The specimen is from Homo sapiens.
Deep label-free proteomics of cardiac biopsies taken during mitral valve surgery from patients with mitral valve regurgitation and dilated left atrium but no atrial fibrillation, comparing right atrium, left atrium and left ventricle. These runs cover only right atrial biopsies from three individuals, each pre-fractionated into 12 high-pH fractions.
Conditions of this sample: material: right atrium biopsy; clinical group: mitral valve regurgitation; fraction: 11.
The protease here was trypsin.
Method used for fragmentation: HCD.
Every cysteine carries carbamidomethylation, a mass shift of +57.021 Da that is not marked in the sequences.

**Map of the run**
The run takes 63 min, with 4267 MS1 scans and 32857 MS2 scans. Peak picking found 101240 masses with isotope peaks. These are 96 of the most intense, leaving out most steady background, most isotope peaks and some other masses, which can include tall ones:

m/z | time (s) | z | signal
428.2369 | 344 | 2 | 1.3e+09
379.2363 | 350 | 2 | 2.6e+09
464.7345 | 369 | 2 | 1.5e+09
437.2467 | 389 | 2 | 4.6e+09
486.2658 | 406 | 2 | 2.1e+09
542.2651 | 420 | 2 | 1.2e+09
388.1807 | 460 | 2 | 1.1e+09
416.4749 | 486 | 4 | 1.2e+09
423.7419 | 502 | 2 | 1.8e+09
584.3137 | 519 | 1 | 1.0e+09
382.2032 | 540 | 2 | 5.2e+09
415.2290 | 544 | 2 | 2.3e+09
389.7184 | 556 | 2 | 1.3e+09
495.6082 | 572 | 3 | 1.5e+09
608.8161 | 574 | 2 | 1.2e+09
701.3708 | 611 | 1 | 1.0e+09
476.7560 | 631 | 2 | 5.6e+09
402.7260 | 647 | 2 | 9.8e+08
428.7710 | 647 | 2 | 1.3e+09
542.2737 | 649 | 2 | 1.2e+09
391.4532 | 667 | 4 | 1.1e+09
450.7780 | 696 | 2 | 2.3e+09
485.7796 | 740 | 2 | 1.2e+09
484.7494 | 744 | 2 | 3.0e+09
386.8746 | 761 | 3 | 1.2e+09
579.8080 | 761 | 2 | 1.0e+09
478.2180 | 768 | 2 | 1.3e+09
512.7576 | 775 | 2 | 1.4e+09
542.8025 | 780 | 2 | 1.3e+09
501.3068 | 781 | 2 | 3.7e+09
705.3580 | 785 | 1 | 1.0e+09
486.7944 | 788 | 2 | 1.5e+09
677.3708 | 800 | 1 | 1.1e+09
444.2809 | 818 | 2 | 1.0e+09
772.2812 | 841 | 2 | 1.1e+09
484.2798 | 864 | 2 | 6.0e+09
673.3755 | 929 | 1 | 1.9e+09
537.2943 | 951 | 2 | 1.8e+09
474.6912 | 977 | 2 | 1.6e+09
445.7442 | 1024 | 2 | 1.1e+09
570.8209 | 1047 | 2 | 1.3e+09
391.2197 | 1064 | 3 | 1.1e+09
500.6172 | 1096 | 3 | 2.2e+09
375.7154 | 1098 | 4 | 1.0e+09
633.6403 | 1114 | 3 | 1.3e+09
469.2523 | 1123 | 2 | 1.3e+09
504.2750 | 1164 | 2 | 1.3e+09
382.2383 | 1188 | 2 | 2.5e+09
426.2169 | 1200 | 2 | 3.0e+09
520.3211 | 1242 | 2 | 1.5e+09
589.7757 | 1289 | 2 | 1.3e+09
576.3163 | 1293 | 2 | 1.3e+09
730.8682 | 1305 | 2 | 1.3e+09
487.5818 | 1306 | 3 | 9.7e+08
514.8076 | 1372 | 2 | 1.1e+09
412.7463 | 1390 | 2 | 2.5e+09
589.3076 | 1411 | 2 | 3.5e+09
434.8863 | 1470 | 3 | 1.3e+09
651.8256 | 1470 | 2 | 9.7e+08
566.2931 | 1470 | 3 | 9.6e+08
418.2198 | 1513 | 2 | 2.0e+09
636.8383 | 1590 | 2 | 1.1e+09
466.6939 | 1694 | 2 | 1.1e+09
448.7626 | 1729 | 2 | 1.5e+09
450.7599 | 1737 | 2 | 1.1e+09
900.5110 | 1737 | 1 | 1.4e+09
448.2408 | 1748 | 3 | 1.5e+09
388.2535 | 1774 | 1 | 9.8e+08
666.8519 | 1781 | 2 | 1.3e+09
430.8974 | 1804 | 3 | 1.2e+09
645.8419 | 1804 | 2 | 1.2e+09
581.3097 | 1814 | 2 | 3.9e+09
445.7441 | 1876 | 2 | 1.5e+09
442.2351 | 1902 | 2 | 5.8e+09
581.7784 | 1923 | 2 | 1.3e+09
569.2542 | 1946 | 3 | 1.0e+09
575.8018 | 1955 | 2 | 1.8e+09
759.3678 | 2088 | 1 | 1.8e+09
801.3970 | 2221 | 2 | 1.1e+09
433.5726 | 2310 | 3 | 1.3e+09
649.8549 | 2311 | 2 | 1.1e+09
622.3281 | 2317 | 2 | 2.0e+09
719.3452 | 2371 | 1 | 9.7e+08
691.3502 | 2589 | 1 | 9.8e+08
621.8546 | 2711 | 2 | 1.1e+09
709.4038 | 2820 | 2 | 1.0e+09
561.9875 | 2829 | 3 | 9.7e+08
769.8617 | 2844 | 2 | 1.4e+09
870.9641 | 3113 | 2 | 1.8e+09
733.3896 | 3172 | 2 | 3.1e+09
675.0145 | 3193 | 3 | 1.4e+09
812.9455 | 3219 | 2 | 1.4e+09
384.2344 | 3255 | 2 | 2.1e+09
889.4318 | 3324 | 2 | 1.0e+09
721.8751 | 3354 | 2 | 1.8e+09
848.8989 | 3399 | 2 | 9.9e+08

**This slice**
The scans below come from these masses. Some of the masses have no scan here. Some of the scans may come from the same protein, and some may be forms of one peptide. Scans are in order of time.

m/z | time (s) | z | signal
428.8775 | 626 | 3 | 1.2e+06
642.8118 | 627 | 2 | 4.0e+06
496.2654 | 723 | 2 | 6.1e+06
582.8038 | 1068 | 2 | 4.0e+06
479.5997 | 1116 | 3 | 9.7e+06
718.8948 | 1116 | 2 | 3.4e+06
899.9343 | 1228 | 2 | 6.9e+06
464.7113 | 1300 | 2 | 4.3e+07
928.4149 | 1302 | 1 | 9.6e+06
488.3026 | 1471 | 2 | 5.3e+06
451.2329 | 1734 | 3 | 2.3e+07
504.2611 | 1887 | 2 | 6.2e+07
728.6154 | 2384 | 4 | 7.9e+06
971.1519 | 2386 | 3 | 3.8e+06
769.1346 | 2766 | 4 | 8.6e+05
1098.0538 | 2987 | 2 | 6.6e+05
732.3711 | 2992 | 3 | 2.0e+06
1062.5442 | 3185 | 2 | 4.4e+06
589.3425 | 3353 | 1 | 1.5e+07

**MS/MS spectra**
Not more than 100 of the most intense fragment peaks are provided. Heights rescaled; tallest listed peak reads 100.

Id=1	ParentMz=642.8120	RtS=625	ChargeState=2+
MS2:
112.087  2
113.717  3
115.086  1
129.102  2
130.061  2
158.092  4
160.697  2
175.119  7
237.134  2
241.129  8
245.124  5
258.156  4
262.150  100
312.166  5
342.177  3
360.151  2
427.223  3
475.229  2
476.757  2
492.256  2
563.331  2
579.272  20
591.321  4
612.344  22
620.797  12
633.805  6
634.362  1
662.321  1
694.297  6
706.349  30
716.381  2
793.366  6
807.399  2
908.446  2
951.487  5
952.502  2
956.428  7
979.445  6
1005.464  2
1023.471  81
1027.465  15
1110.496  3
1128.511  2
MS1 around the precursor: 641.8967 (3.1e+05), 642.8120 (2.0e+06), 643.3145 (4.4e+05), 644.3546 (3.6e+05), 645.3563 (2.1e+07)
First choice: TRAYVDTTDSR
Probability correct: 99%
Close rivals: none close
From: Titin (TTN, Q8WZ42)
Matched peaks: 112.087 is R-NH3 immonium | 158.092 is y1-NH3 | 175.119 is y1 | 241.129 is b2-NH3 | 245.124 is y2-NH3 | 258.156 is b2 | 262.150 is y2 | 312.166 is b3-NH3 | 360.151 is y3-NH3 | 475.229 is b4-NH3 | 492.256 is b4 | 563.331 is a5 | 579.272 is y5 | 591.321 is b5 | 633.805 is prec-H2O 2+ | 694.297 is y6 | 706.349 is b6 | 793.366 is y7 | 807.399 is b7 | 908.446 is b8 | 956.428 is y8 | 1005.464 is b9-H2O | 1023.471 is b9 | 1027.465 is y9 | 1110.496 is b10

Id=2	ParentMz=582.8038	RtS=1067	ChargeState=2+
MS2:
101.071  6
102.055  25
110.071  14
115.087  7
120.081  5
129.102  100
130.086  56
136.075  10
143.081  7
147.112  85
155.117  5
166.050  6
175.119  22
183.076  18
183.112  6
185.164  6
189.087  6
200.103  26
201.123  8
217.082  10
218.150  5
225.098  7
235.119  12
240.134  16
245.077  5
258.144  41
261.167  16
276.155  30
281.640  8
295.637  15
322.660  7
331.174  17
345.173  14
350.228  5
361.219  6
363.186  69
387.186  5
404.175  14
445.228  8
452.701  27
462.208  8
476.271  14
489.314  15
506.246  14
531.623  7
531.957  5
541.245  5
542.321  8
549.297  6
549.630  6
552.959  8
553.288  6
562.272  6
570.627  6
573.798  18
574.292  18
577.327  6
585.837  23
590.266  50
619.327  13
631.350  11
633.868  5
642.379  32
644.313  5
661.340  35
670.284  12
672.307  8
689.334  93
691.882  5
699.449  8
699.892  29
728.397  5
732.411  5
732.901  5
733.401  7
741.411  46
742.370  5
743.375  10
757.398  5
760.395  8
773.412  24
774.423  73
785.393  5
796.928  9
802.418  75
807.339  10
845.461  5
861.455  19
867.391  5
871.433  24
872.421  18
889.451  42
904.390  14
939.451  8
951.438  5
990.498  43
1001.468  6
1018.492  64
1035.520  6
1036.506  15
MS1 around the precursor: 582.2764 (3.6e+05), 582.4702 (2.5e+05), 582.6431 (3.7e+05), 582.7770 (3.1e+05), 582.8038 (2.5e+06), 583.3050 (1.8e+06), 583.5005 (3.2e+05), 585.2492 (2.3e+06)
First choice: RSW[+31.9898]QVISEK
Probability correct: 85%
Close rivals: none close
From: Titin (TTN, Q8WZ42)
Matched peaks: 101.071 is Q immonium | 102.055 is E immonium | 129.102 is y1-H2O | 130.086 is y1-NH3 | 147.112 is y1 | 183.112 is int IS-H2O | 189.087 is int SE-CO | 201.123 is int IS | 217.082 is int SE | 258.144 is y2-H2O | 276.155 is y2 | 295.637 is b4 2+ | 345.173 is b5 2+ | 363.186 is y3 | 445.228 is b7 2+ | 462.208 is b3 | 476.271 is y4 | 562.272 is a4 | 573.798 is prec-H2O 2+ | 574.292 is prec-NH3 2+ | 590.266 is b4 | 661.340 is a5 | 672.307 is b5-NH3 | 689.334 is b5 | 774.423 is a6 | 785.393 is b6-NH3 | 802.418 is b6 | 861.455 is a7 | 871.433 is b7-H2O | 872.421 is b7-NH3 | 889.451 is b7 | 990.498 is a8 | 1001.468 is b8-NH3 | 1018.492 is b8

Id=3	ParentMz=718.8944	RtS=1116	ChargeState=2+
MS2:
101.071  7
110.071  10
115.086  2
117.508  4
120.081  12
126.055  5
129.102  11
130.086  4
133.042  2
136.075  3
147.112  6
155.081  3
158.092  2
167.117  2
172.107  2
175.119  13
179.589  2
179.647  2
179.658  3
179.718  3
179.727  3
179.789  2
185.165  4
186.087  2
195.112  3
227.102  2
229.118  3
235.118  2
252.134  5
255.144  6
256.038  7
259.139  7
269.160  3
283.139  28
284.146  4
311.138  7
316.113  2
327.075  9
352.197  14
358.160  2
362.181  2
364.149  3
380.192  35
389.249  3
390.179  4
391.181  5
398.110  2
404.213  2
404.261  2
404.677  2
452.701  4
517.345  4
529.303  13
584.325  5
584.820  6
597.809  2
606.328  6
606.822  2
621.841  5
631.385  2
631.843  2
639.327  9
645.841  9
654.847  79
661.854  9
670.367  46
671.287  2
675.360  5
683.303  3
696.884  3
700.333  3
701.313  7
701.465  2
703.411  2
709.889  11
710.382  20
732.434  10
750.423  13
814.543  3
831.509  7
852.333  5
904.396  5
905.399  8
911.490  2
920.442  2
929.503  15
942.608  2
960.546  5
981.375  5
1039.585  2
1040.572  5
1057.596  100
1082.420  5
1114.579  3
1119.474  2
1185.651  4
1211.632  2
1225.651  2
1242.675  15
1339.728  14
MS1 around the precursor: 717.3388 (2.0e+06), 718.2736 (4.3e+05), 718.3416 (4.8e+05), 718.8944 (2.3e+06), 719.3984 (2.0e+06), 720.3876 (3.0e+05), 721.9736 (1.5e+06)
First choice: PPGQPEVTNITRK
Probability correct: 99%
Close rivals: none close
From: Titin (TTN, Q8WZ42)
Matched peaks: 101.071 is Q immonium | 129.102 is y1-H2O | 130.086 is y1-NH3 | 147.112 is y1 | 155.081 is int PG | 158.092 is int GQ-CO | 167.117 is a2 | 186.087 is int GQ | 195.112 is b2 | 227.102 is int PE | 229.118 is int EV | 252.134 is b3 | 283.139 is int PGQ | 352.197 is a4 | 362.181 is b4-H2O | 380.192 is b4 | 404.261 is y3 | 517.345 is y4 | 529.303 is y9 2+ | 584.325 is y10-H2O 2+ | 584.820 is y10-NH3 2+ | 621.841 is y11 2+ | 631.385 is y5 | 645.841 is b12 2+ | 661.854 is y12-NH3 2+ | 670.367 is y12 2+ | 709.889 is prec-H2O 2+ | 710.382 is prec-NH3 2+ | 732.434 is y6 | 831.509 is y7 | 920.442 is b9 | 960.546 is y8 | 1039.585 is y9-H2O | 1040.572 is y9-NH3 | 1057.596 is y9 | 1185.651 is y10 | 1225.651 is y11-NH3 | 1242.675 is y11 | 1339.728 is y12

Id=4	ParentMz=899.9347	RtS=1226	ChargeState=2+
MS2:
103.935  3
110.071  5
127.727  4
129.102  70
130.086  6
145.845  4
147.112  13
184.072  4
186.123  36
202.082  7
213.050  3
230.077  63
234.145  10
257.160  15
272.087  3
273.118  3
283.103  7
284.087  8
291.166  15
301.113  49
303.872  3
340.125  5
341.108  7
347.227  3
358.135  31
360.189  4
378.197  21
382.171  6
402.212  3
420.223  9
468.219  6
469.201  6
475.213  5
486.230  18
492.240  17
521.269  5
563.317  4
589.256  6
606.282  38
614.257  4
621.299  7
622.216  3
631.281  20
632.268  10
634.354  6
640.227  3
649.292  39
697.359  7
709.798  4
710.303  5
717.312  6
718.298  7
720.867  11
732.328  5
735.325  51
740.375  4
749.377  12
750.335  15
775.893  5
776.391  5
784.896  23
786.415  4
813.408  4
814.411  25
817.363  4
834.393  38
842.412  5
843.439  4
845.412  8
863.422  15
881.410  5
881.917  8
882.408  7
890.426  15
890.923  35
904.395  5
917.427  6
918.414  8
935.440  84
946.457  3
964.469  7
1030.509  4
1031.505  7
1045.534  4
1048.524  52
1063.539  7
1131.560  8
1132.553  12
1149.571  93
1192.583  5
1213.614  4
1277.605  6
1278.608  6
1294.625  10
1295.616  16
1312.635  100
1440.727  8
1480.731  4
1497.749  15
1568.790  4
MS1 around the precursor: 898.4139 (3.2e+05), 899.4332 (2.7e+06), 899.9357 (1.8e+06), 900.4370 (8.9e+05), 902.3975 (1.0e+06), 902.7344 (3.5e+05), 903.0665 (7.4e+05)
First choice: NDAGKYTLTVENNSGSK as its M+1 isotope
Probability correct: 99%
Close rivals: none close
From: Titin (TTN, Q8WZ42)
Matched peaks: 129.102 is y1-H2O | 130.086 is y1-NH3 | 147.112 is y1 | 186.123 is int GK | 202.082 is a2 | 213.050 is b2-NH3 | 230.077 is b2 | 234.145 is y2 | 257.160 is int AGK | 273.118 is a3 | 283.103 is b3-H2O | 284.087 is b3-NH3 | 291.166 is y3 | 301.113 is b3 | 340.125 is b4-H2O | 341.108 is b4-NH3 | 358.135 is b4 | 360.189 is y4-H2O | 378.197 is y4 | 420.223 is int AGKY | 468.219 is y9 2+ | 469.201 is b5-NH3 | 475.213 is y5-NH3 | 486.230 is b5 | 492.240 is y5 | 589.256 is y6-NH3 | 606.282 is y6 | 621.299 is a6 | 631.281 is b6-H2O | 632.268 is b6-NH3 | 649.292 is b6 | 717.312 is y7-H2O | 718.298 is y7-NH3 | 720.867 is y13 2+ | 732.328 is b7-H2O | 735.325 is y7 | 740.375 is y14-H2O 2+ | 749.377 is y14 2+ | 750.335 is b7 | 775.893 is y15-H2O 2+ | 776.391 is y15-NH3 2+ | 784.896 is y15 2+ | 817.363 is y8-NH3 | 834.393 is y8 | 842.412 is y16 2+ | 845.412 is b8-H2O | 863.422 is b8 | 890.426 is prec-H2O 2+ | 890.923 is prec-NH3 2+ | 917.427 is y9-H2O | 918.414 is y9-NH3 | 935.440 is y9 | 946.457 is b9-H2O | 964.469 is b9 | 1030.509 is y10-H2O | 1031.505 is y10-NH3 | 1045.534 is b10-H2O | 1048.524 is y10 | 1063.539 is b10 | 1131.560 is y11-H2O | 1132.553 is y11-NH3 | 1149.571 is y11 | 1192.583 is b11 | 1294.625 is y12-H2O | 1295.616 is y12-NH3 | 1312.635 is y12 | 1440.727 is y13 | 1480.731 is y14-NH3 | 1497.749 is y14 | 1568.790 is y15

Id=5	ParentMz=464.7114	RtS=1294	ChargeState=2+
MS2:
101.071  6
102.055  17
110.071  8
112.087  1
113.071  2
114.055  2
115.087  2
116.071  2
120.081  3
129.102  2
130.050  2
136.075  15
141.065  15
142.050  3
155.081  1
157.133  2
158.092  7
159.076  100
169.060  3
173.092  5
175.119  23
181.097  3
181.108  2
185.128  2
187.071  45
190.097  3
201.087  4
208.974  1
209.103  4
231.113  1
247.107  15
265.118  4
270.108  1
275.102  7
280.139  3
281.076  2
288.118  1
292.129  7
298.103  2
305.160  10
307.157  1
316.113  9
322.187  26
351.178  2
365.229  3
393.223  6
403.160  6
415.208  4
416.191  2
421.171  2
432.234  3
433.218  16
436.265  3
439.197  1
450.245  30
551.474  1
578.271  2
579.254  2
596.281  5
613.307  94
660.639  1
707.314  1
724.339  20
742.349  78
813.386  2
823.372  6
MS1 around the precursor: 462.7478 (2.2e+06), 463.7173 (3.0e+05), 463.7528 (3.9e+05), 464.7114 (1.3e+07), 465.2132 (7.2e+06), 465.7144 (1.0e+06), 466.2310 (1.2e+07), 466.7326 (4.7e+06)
First choice: DAEYQFR
Probability correct: 99%
Close rivals: none close
From: Titin (TTN, Q8WZ42)
Matched peaks: 101.071 is Q immonium | 102.055 is E immonium | 112.087 is R-NH3 immonium | 120.081 is F immonium | 136.075 is Y immonium | 158.092 is y1-NH3 | 159.076 is a2 | 169.060 is b2-H2O | 173.092 is int AE-CO | 175.119 is y1 | 187.071 is b2 | 201.087 is int AE | 288.118 is a3 | 292.129 is int YQ | 298.103 is b3-H2O | 305.160 is y2-NH3 | 307.157 is y4 2+ | 316.113 is b3 | 322.187 is y2 | 403.160 is int EYQ-H2O | 421.171 is int EYQ | 432.234 is y3-H2O | 433.218 is y3-NH3 | 439.197 is int YQF | 450.245 is y3 | 596.281 is y4-NH3 | 613.307 is y4 | 724.339 is y5-H2O | 742.349 is y5 | 813.386 is y6

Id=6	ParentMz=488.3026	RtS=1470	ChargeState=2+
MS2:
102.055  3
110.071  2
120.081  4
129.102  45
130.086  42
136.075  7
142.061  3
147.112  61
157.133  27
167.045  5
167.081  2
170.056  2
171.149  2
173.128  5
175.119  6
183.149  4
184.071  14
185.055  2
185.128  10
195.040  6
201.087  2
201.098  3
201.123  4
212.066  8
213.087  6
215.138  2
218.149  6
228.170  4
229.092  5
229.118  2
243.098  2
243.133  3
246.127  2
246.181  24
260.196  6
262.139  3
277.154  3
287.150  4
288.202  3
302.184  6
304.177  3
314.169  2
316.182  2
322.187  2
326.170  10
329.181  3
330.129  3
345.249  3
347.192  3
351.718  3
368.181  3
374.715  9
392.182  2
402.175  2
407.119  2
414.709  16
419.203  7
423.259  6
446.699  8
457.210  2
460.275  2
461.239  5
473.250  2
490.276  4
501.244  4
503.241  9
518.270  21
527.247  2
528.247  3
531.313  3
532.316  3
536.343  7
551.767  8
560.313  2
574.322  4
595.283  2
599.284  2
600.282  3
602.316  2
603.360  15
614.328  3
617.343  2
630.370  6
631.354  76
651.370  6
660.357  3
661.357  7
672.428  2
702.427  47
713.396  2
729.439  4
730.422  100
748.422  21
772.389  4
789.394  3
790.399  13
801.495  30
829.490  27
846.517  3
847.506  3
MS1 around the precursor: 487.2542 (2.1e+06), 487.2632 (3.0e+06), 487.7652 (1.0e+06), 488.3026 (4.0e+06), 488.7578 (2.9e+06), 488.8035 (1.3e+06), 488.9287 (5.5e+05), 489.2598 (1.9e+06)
First choice: FRDVIVVK
Probability correct: 99%
Close rivals: none close
From: Titin (TTN, Q8WZ42)
Matched peaks: 120.081 is F immonium | 129.102 is y1-H2O | 130.086 is y1-NH3 | 147.112 is y1 | 228.170 is y2-H2O | 246.181 is y2 | 287.150 is b2-NH3 | 304.177 is b2 | 316.182 is b5 2+ | 345.249 is y3 | 402.175 is b3-NH3 | 419.203 is b3 | 490.276 is a4 | 501.244 is b4-NH3 | 518.270 is b4 | 603.360 is a5 | 614.328 is b5-NH3 | 631.354 is b5 | 672.428 is y6 | 702.427 is a6 | 713.396 is b6-NH3 | 730.422 is b6 | 801.495 is a7 | 829.490 is b7
Likely co-fragmented peptide: ALEEALEAK [z=2] - 185.128 is b2 | 218.149 is y2 | 314.169 is b3 | 347.192 is y3 | 460.275 is y4 | 531.313 is y5 | 660.357 is y6 | 789.394 is y7

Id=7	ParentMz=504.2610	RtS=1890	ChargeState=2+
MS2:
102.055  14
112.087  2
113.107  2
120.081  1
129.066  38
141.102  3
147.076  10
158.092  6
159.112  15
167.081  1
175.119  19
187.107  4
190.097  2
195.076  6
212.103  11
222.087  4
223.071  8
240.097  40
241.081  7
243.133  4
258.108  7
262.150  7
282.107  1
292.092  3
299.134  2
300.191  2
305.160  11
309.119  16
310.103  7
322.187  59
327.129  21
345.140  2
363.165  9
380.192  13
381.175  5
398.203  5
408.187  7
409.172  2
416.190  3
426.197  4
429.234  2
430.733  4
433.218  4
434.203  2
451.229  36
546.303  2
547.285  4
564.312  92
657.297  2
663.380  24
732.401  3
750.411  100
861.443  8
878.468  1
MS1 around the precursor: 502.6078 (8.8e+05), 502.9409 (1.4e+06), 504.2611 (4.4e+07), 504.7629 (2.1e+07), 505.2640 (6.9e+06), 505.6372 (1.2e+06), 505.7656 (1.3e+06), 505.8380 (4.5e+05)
First choice: EQSVLEFR
Probability correct: 99%
Close rivals: none close
From: Titin (TTN, Q8WZ42)
Matched peaks: 102.055 is a1 | 112.087 is R-NH3 immonium | 120.081 is F immonium | 158.092 is y1-NH3 | 159.112 is int SV-CO | 175.119 is y1 | 187.107 is int SV | 240.097 is b2-H2O | 241.081 is b2-NH3 | 243.133 is int LE | 258.108 is b2 | 300.191 is int SVL | 305.160 is y2-NH3 | 322.187 is y2 | 327.129 is b3-H2O | 345.140 is b3 | 426.197 is b4-H2O | 429.234 is int SVLE | 430.733 is y7-H2O 2+ | 433.218 is y3-H2O | 434.203 is y3-NH3 | 451.229 is y3 | 546.303 is y4-H2O | 547.285 is y4-NH3 | 564.312 is y4 | 663.380 is y5 | 732.401 is y6-H2O | 750.411 is y6 | 861.443 is y7-NH3 | 878.468 is y7

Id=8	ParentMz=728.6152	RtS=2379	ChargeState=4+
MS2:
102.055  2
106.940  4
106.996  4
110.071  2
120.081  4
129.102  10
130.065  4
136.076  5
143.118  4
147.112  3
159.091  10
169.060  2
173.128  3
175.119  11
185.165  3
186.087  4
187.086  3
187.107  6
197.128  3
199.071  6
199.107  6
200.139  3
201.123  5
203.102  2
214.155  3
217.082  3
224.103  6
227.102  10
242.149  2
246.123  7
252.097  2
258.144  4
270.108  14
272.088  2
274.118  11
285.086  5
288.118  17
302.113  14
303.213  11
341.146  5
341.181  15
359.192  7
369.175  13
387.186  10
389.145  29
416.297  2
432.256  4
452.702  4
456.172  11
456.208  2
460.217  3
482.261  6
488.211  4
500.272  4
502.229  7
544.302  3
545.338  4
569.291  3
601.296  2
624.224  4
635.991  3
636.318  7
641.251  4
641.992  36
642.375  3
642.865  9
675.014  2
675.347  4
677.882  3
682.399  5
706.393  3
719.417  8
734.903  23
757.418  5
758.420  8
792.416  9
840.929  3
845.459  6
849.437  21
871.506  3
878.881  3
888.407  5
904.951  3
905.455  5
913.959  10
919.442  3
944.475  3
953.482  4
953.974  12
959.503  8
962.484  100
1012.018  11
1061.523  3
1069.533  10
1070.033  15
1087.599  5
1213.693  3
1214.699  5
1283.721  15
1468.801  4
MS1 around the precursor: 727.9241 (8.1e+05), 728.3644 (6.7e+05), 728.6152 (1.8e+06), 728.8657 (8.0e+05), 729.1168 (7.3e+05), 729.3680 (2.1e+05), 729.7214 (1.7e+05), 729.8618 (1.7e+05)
First choice: ESAVLSWDVPENDGGAPVKNYHIEKR as its M+1 isotope
Probability correct: 99%
Close rivals: none close
From: Titin (TTN, Q8WZ42)
Matched peaks: 102.055 is a1 | 110.071 is H immonium | 136.076 is Y immonium | 159.091 is W immonium | 173.128 is int LS-CO | 175.119 is y1 | 186.087 is int GGA | 197.128 is int VP | 199.071 is b2-H2O | 199.107 is int PE-CO | 201.123 is int LS | 217.082 is b2 | 227.102 is int PE | 246.123 is int SW-CO | 258.144 is int EK | 270.108 is b3-H2O | 274.118 is int SW | 288.118 is b3 | 302.113 is int WD | 303.213 is y2 | 341.146 is int PEN | 359.192 is a4 | 369.175 is b4-H2O | 387.186 is b4 | 389.145 is int SWD | 432.256 is y3 | 456.172 is int PEND | 482.261 is b5-H2O | 488.211 is int SWDV | 500.272 is b5 | 502.229 is int LSWD | 544.302 is y8 2+ | 545.338 is y4 | 569.291 is b6-H2O | 641.992 is y17 3+ | 675.014 is y18 3+ | 675.347 is y18 3+ iso1 | 677.882 is y11 2+ | 682.399 is y5 | 706.393 is y12 2+ | 734.903 is y13 2+ | 792.416 is y14 2+ | 840.929 is y15-NH3 2+ | 845.459 is y6 | 849.437 is y15 2+ | 888.407 is b8 | 904.951 is y16-H2O 2+ | 905.455 is y16-H2O 2+ iso1 | 913.959 is y16 2+ | 953.482 is y17-H2O 2+ | 953.974 is y17-NH3 2+ | 959.503 is y7 | 962.484 is y17 2+ | 1012.018 is y18 2+ | 1069.533 is y19 2+ | 1070.033 is y19 2+ iso1 | 1087.599 is y8 | 1283.721 is y10 | 1468.801 is y13

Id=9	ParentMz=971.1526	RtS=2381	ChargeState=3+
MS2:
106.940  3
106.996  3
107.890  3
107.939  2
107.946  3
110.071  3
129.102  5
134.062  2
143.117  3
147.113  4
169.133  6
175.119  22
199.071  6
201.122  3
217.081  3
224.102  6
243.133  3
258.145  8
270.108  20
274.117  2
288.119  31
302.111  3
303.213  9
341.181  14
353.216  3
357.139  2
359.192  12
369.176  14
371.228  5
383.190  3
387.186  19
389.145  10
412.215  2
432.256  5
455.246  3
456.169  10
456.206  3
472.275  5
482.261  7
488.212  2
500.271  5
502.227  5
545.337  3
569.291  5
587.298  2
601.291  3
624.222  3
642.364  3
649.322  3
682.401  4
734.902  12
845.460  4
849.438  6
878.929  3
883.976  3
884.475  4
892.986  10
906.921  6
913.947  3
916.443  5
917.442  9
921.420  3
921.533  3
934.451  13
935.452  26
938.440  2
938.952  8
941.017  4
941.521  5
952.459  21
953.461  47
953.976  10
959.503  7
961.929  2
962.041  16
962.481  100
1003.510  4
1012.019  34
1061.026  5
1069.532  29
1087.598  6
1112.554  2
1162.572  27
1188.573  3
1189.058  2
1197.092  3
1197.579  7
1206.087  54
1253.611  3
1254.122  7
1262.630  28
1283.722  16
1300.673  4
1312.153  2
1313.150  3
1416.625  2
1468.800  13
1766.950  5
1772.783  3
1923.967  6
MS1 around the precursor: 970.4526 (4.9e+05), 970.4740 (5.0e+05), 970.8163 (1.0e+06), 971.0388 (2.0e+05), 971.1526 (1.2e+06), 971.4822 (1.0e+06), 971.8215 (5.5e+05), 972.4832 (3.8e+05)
First choice: ESAVLSWDVPENDGGAPVKNYHIEKR as its M+1 isotope
Probability correct: 99%
Close rivals: none close
From: Titin (TTN, Q8WZ42)
Matched peaks: 110.071 is H immonium | 175.119 is y1 | 199.071 is b2-H2O | 201.122 is int LS | 217.081 is b2 | 243.133 is int IE | 258.145 is int EK | 270.108 is b3-H2O | 274.117 is int SW | 288.119 is b3 | 302.111 is int WD | 303.213 is y2 | 353.216 is int IEK-H2O | 359.192 is a4 | 369.176 is b4-H2O | 371.228 is int IEK | 387.186 is b4 | 389.145 is int SWD | 432.256 is y3 | 456.169 is int PEND | 472.275 is a5 | 482.261 is b5-H2O | 488.212 is int SWDV | 500.271 is b5 | 502.227 is int LSWD | 545.337 is y4 | 569.291 is b6-H2O | 587.298 is b6 | 642.364 is y10 2+ | 682.401 is y5 | 734.902 is y13 2+ | 845.460 is y6 | 849.438 is y15 2+ | 953.976 is y17-NH3 2+ | 959.503 is y7 | 962.481 is y17 2+ | 1003.510 is y18-NH3 2+ | 1012.019 is y18 2+ | 1061.026 is y19-NH3 2+ | 1069.532 is y19 2+ | 1087.598 is y8 | 1162.572 is y20 2+ | 1197.092 is y21-H2O 2+ | 1197.579 is y21-NH3 2+ | 1206.087 is y21 2+ | 1254.122 is y22-NH3 2+ | 1262.630 is y22 2+ | 1283.722 is y10 | 1312.153 is y23 2+ | 1468.800 is y13 | 1923.967 is y17

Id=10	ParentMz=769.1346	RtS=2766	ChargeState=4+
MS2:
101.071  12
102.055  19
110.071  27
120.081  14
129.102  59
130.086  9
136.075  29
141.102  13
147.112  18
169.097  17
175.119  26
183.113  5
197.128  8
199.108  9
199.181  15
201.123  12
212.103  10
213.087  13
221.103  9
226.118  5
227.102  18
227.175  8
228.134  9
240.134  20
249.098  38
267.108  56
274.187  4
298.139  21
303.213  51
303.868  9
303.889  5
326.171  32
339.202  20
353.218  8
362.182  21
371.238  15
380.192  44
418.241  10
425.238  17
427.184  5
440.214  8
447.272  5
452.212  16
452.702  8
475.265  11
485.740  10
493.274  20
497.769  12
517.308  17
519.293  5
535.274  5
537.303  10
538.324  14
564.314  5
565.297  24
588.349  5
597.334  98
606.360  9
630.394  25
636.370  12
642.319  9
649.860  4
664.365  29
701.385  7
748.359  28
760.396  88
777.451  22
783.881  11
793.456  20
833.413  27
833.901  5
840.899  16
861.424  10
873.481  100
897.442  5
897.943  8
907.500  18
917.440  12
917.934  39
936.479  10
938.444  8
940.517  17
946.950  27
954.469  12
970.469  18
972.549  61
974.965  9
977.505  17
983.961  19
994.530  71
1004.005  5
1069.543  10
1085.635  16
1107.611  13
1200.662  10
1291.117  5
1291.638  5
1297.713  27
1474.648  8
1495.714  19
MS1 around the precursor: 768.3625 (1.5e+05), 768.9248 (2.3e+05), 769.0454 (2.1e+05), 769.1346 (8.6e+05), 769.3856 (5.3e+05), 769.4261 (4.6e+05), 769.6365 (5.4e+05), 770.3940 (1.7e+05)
First choice: EHIIIQW[+31.9898]TKPESDGGNEISNYLVDKR
Probability correct: 85%
Close rivals: none close
From: Titin (TTN, Q8WZ42)
Matched peaks: 101.071 is Q immonium | 102.055 is a1 | 110.071 is H immonium | 136.075 is Y immonium | 175.119 is y1 | 249.098 is b2-H2O | 267.108 is b2 | 303.213 is y2 | 362.182 is b3-H2O | 380.192 is b3 | 418.241 is y3 | 475.265 is b4-H2O | 493.274 is b4 | 497.769 is y8 2+ | 517.308 is y4 | 588.349 is b5-H2O | 606.360 is b5 | 630.394 is y5 | 793.456 is y6 | 833.901 is b14 2+ | 907.500 is y7 | 936.479 is y24 3+ | 938.444 is y17-NH3 2+ | 946.950 is y17 2+ | 977.505 is y8-NH3 | 983.961 is b17 2+ | 994.530 is y8 | 1107.611 is y9 | 1291.117 is y22 2+

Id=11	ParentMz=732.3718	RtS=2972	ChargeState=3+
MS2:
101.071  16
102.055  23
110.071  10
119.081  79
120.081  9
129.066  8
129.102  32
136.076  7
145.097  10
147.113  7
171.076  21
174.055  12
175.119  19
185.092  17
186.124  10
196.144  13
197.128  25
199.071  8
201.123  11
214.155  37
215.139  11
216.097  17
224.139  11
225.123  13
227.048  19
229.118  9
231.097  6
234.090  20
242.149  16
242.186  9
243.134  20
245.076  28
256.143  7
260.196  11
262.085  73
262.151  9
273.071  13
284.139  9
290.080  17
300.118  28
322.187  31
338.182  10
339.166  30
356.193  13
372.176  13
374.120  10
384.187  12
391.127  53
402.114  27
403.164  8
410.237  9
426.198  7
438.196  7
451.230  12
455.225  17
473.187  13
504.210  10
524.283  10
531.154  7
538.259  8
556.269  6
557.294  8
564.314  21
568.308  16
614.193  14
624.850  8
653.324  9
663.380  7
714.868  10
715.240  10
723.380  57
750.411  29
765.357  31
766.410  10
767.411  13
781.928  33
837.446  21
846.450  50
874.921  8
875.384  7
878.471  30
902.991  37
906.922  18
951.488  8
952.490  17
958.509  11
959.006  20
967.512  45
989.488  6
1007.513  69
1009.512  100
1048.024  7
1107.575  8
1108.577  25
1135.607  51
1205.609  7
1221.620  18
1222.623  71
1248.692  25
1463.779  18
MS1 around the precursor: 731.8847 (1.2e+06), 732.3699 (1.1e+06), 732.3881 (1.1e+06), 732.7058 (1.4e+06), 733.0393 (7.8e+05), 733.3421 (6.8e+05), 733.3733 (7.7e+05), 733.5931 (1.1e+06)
Against scan 7, this peptide measures about 1187.59 Da heavier. Recurring here: scan 7's y1, y2, y3, y4, y5, y6 and y7.
First choice: TCEIEVSQLKEQSVLEFR
Probability correct: 99%
Close rivals: none close
From: Titin (TTN, Q8WZ42)
Matched peaks: 101.071 is Q immonium | 102.055 is E immonium | 120.081 is F immonium | 175.119 is y1 | 234.090 is a2 | 262.085 is b2 | 322.187 is y2 | 372.176 is int EIE | 391.127 is b3 | 403.164 is int CEI | 451.230 is y3 | 504.210 is b4 | 564.314 is y4 | 568.308 is y9 2+ | 624.850 is y10 2+ | 663.380 is y5 | 750.411 is y6 | 781.928 is y13 2+ | 837.446 is y14-H2O 2+ | 846.450 is y14 2+ | 878.471 is y7 | 902.991 is y15 2+ | 958.509 is y16-H2O 2+ | 959.006 is y16-NH3 2+ | 967.512 is y16 2+ | 1007.513 is y8 | 1135.607 is y9 | 1248.692 is y10 | 1463.779 is y12

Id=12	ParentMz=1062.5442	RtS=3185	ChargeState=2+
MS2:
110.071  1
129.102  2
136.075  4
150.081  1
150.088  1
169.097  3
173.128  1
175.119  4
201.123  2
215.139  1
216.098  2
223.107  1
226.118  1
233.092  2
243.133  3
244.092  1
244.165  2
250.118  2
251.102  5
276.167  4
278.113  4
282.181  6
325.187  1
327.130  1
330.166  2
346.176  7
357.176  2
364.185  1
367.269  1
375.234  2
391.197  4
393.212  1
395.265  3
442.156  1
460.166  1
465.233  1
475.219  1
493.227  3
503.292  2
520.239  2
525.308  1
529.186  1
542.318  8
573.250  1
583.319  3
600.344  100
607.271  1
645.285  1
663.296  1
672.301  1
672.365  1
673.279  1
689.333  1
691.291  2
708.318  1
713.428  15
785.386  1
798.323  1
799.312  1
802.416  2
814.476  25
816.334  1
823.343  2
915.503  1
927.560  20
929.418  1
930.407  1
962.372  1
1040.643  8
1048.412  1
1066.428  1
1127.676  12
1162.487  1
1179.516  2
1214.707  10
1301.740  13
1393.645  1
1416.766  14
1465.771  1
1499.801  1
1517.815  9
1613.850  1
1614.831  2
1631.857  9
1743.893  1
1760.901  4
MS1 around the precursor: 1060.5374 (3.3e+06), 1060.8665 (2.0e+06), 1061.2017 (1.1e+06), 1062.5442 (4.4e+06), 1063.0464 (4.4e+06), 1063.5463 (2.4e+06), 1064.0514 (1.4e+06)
First choice: YSIENTDSSSLLTIPQVTR
Probability correct: 99%
Close rivals: none close
From: Titin (TTN, Q8WZ42)
Matched peaks: 136.075 is Y immonium | 173.128 is int SI-CO | 175.119 is y1 | 201.123 is int SI | 215.139 is int LT | 216.098 is int NT | 223.107 is a2 | 226.118 is int PQ | 233.092 is b2-H2O | 243.133 is int IE | 244.092 is int EN | 251.102 is b2 | 276.167 is y2 | 325.187 is int PQV | 330.166 is int SIE | 346.176 is b3-H2O | 357.176 is int IEN | 364.185 is b3 | 375.234 is y3 | 460.166 is int ENTD | 465.233 is a4 | 475.219 is b4-H2O | 493.227 is b4 | 503.292 is y4 | 583.319 is y5-NH3 | 600.344 is y5 | 607.271 is b5 | 691.291 is b6-NH3 | 708.318 is b6 | 713.428 is y6 | 814.476 is y7 | 823.343 is b7 | 927.560 is y8 | 1040.643 is y9 | 1066.428 is b10-H2O | 1127.676 is y10 | 1179.516 is b11-H2O | 1214.707 is y11 | 1301.740 is y12 | 1393.645 is b13-H2O | 1416.766 is y13 | 1499.801 is y14-H2O | 1517.815 is y14 | 1613.850 is y15-H2O | 1614.831 is y15-NH3 | 1631.857 is y15 | 1760.901 is y16

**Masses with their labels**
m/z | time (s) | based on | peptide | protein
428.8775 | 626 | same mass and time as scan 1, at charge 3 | TRAYVDTTDSR | TTN
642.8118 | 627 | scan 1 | TRAYVDTTDSR | TTN
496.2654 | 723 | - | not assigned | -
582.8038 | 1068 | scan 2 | RSW[+31.9898]QVISEK | TTN
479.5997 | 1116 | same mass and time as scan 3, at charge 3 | PPGQPEVTNITRK | TTN
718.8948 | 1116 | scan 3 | PPGQPEVTNITRK | TTN
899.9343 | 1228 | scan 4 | NDAGKYTLTVENNSGSK as its M+1 isotope | TTN
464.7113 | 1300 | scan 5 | DAEYQFR | TTN
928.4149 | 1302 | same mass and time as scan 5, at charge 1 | DAEYQFR | TTN
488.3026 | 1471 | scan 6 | FRDVIVVK | TTN
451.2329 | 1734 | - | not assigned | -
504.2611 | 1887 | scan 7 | EQSVLEFR | TTN
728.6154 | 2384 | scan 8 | ESAVLSWDVPENDGGAPVKNYHIEKR as its M+1 isotope | TTN
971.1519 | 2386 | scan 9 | ESAVLSWDVPENDGGAPVKNYHIEKR as its M+1 isotope | TTN
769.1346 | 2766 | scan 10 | EHIIIQW[+31.9898]TKPESDGGNEISNYLVDKR | TTN
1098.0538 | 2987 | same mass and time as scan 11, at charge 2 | TCEIEVSQLKEQSVLEFR | TTN
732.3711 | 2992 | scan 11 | TCEIEVSQLKEQSVLEFR | TTN
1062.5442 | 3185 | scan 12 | YSIENTDSSSLLTIPQVTR | TTN
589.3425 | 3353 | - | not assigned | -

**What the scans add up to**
- Scans 1, 2, 3, 4, 5, 6, 7, 8, 9, 10, 11 and 12: 11 peptides of Titin (TTN, Q8WZ42). These scans cover residues 26614-26626, 26722-26729, 27156-27166, 27219-27244, 28245-28263, 28444-28461, 28651-28657, 29348-29364, 29420-29428 and 30181-30206 of its 34350 residues.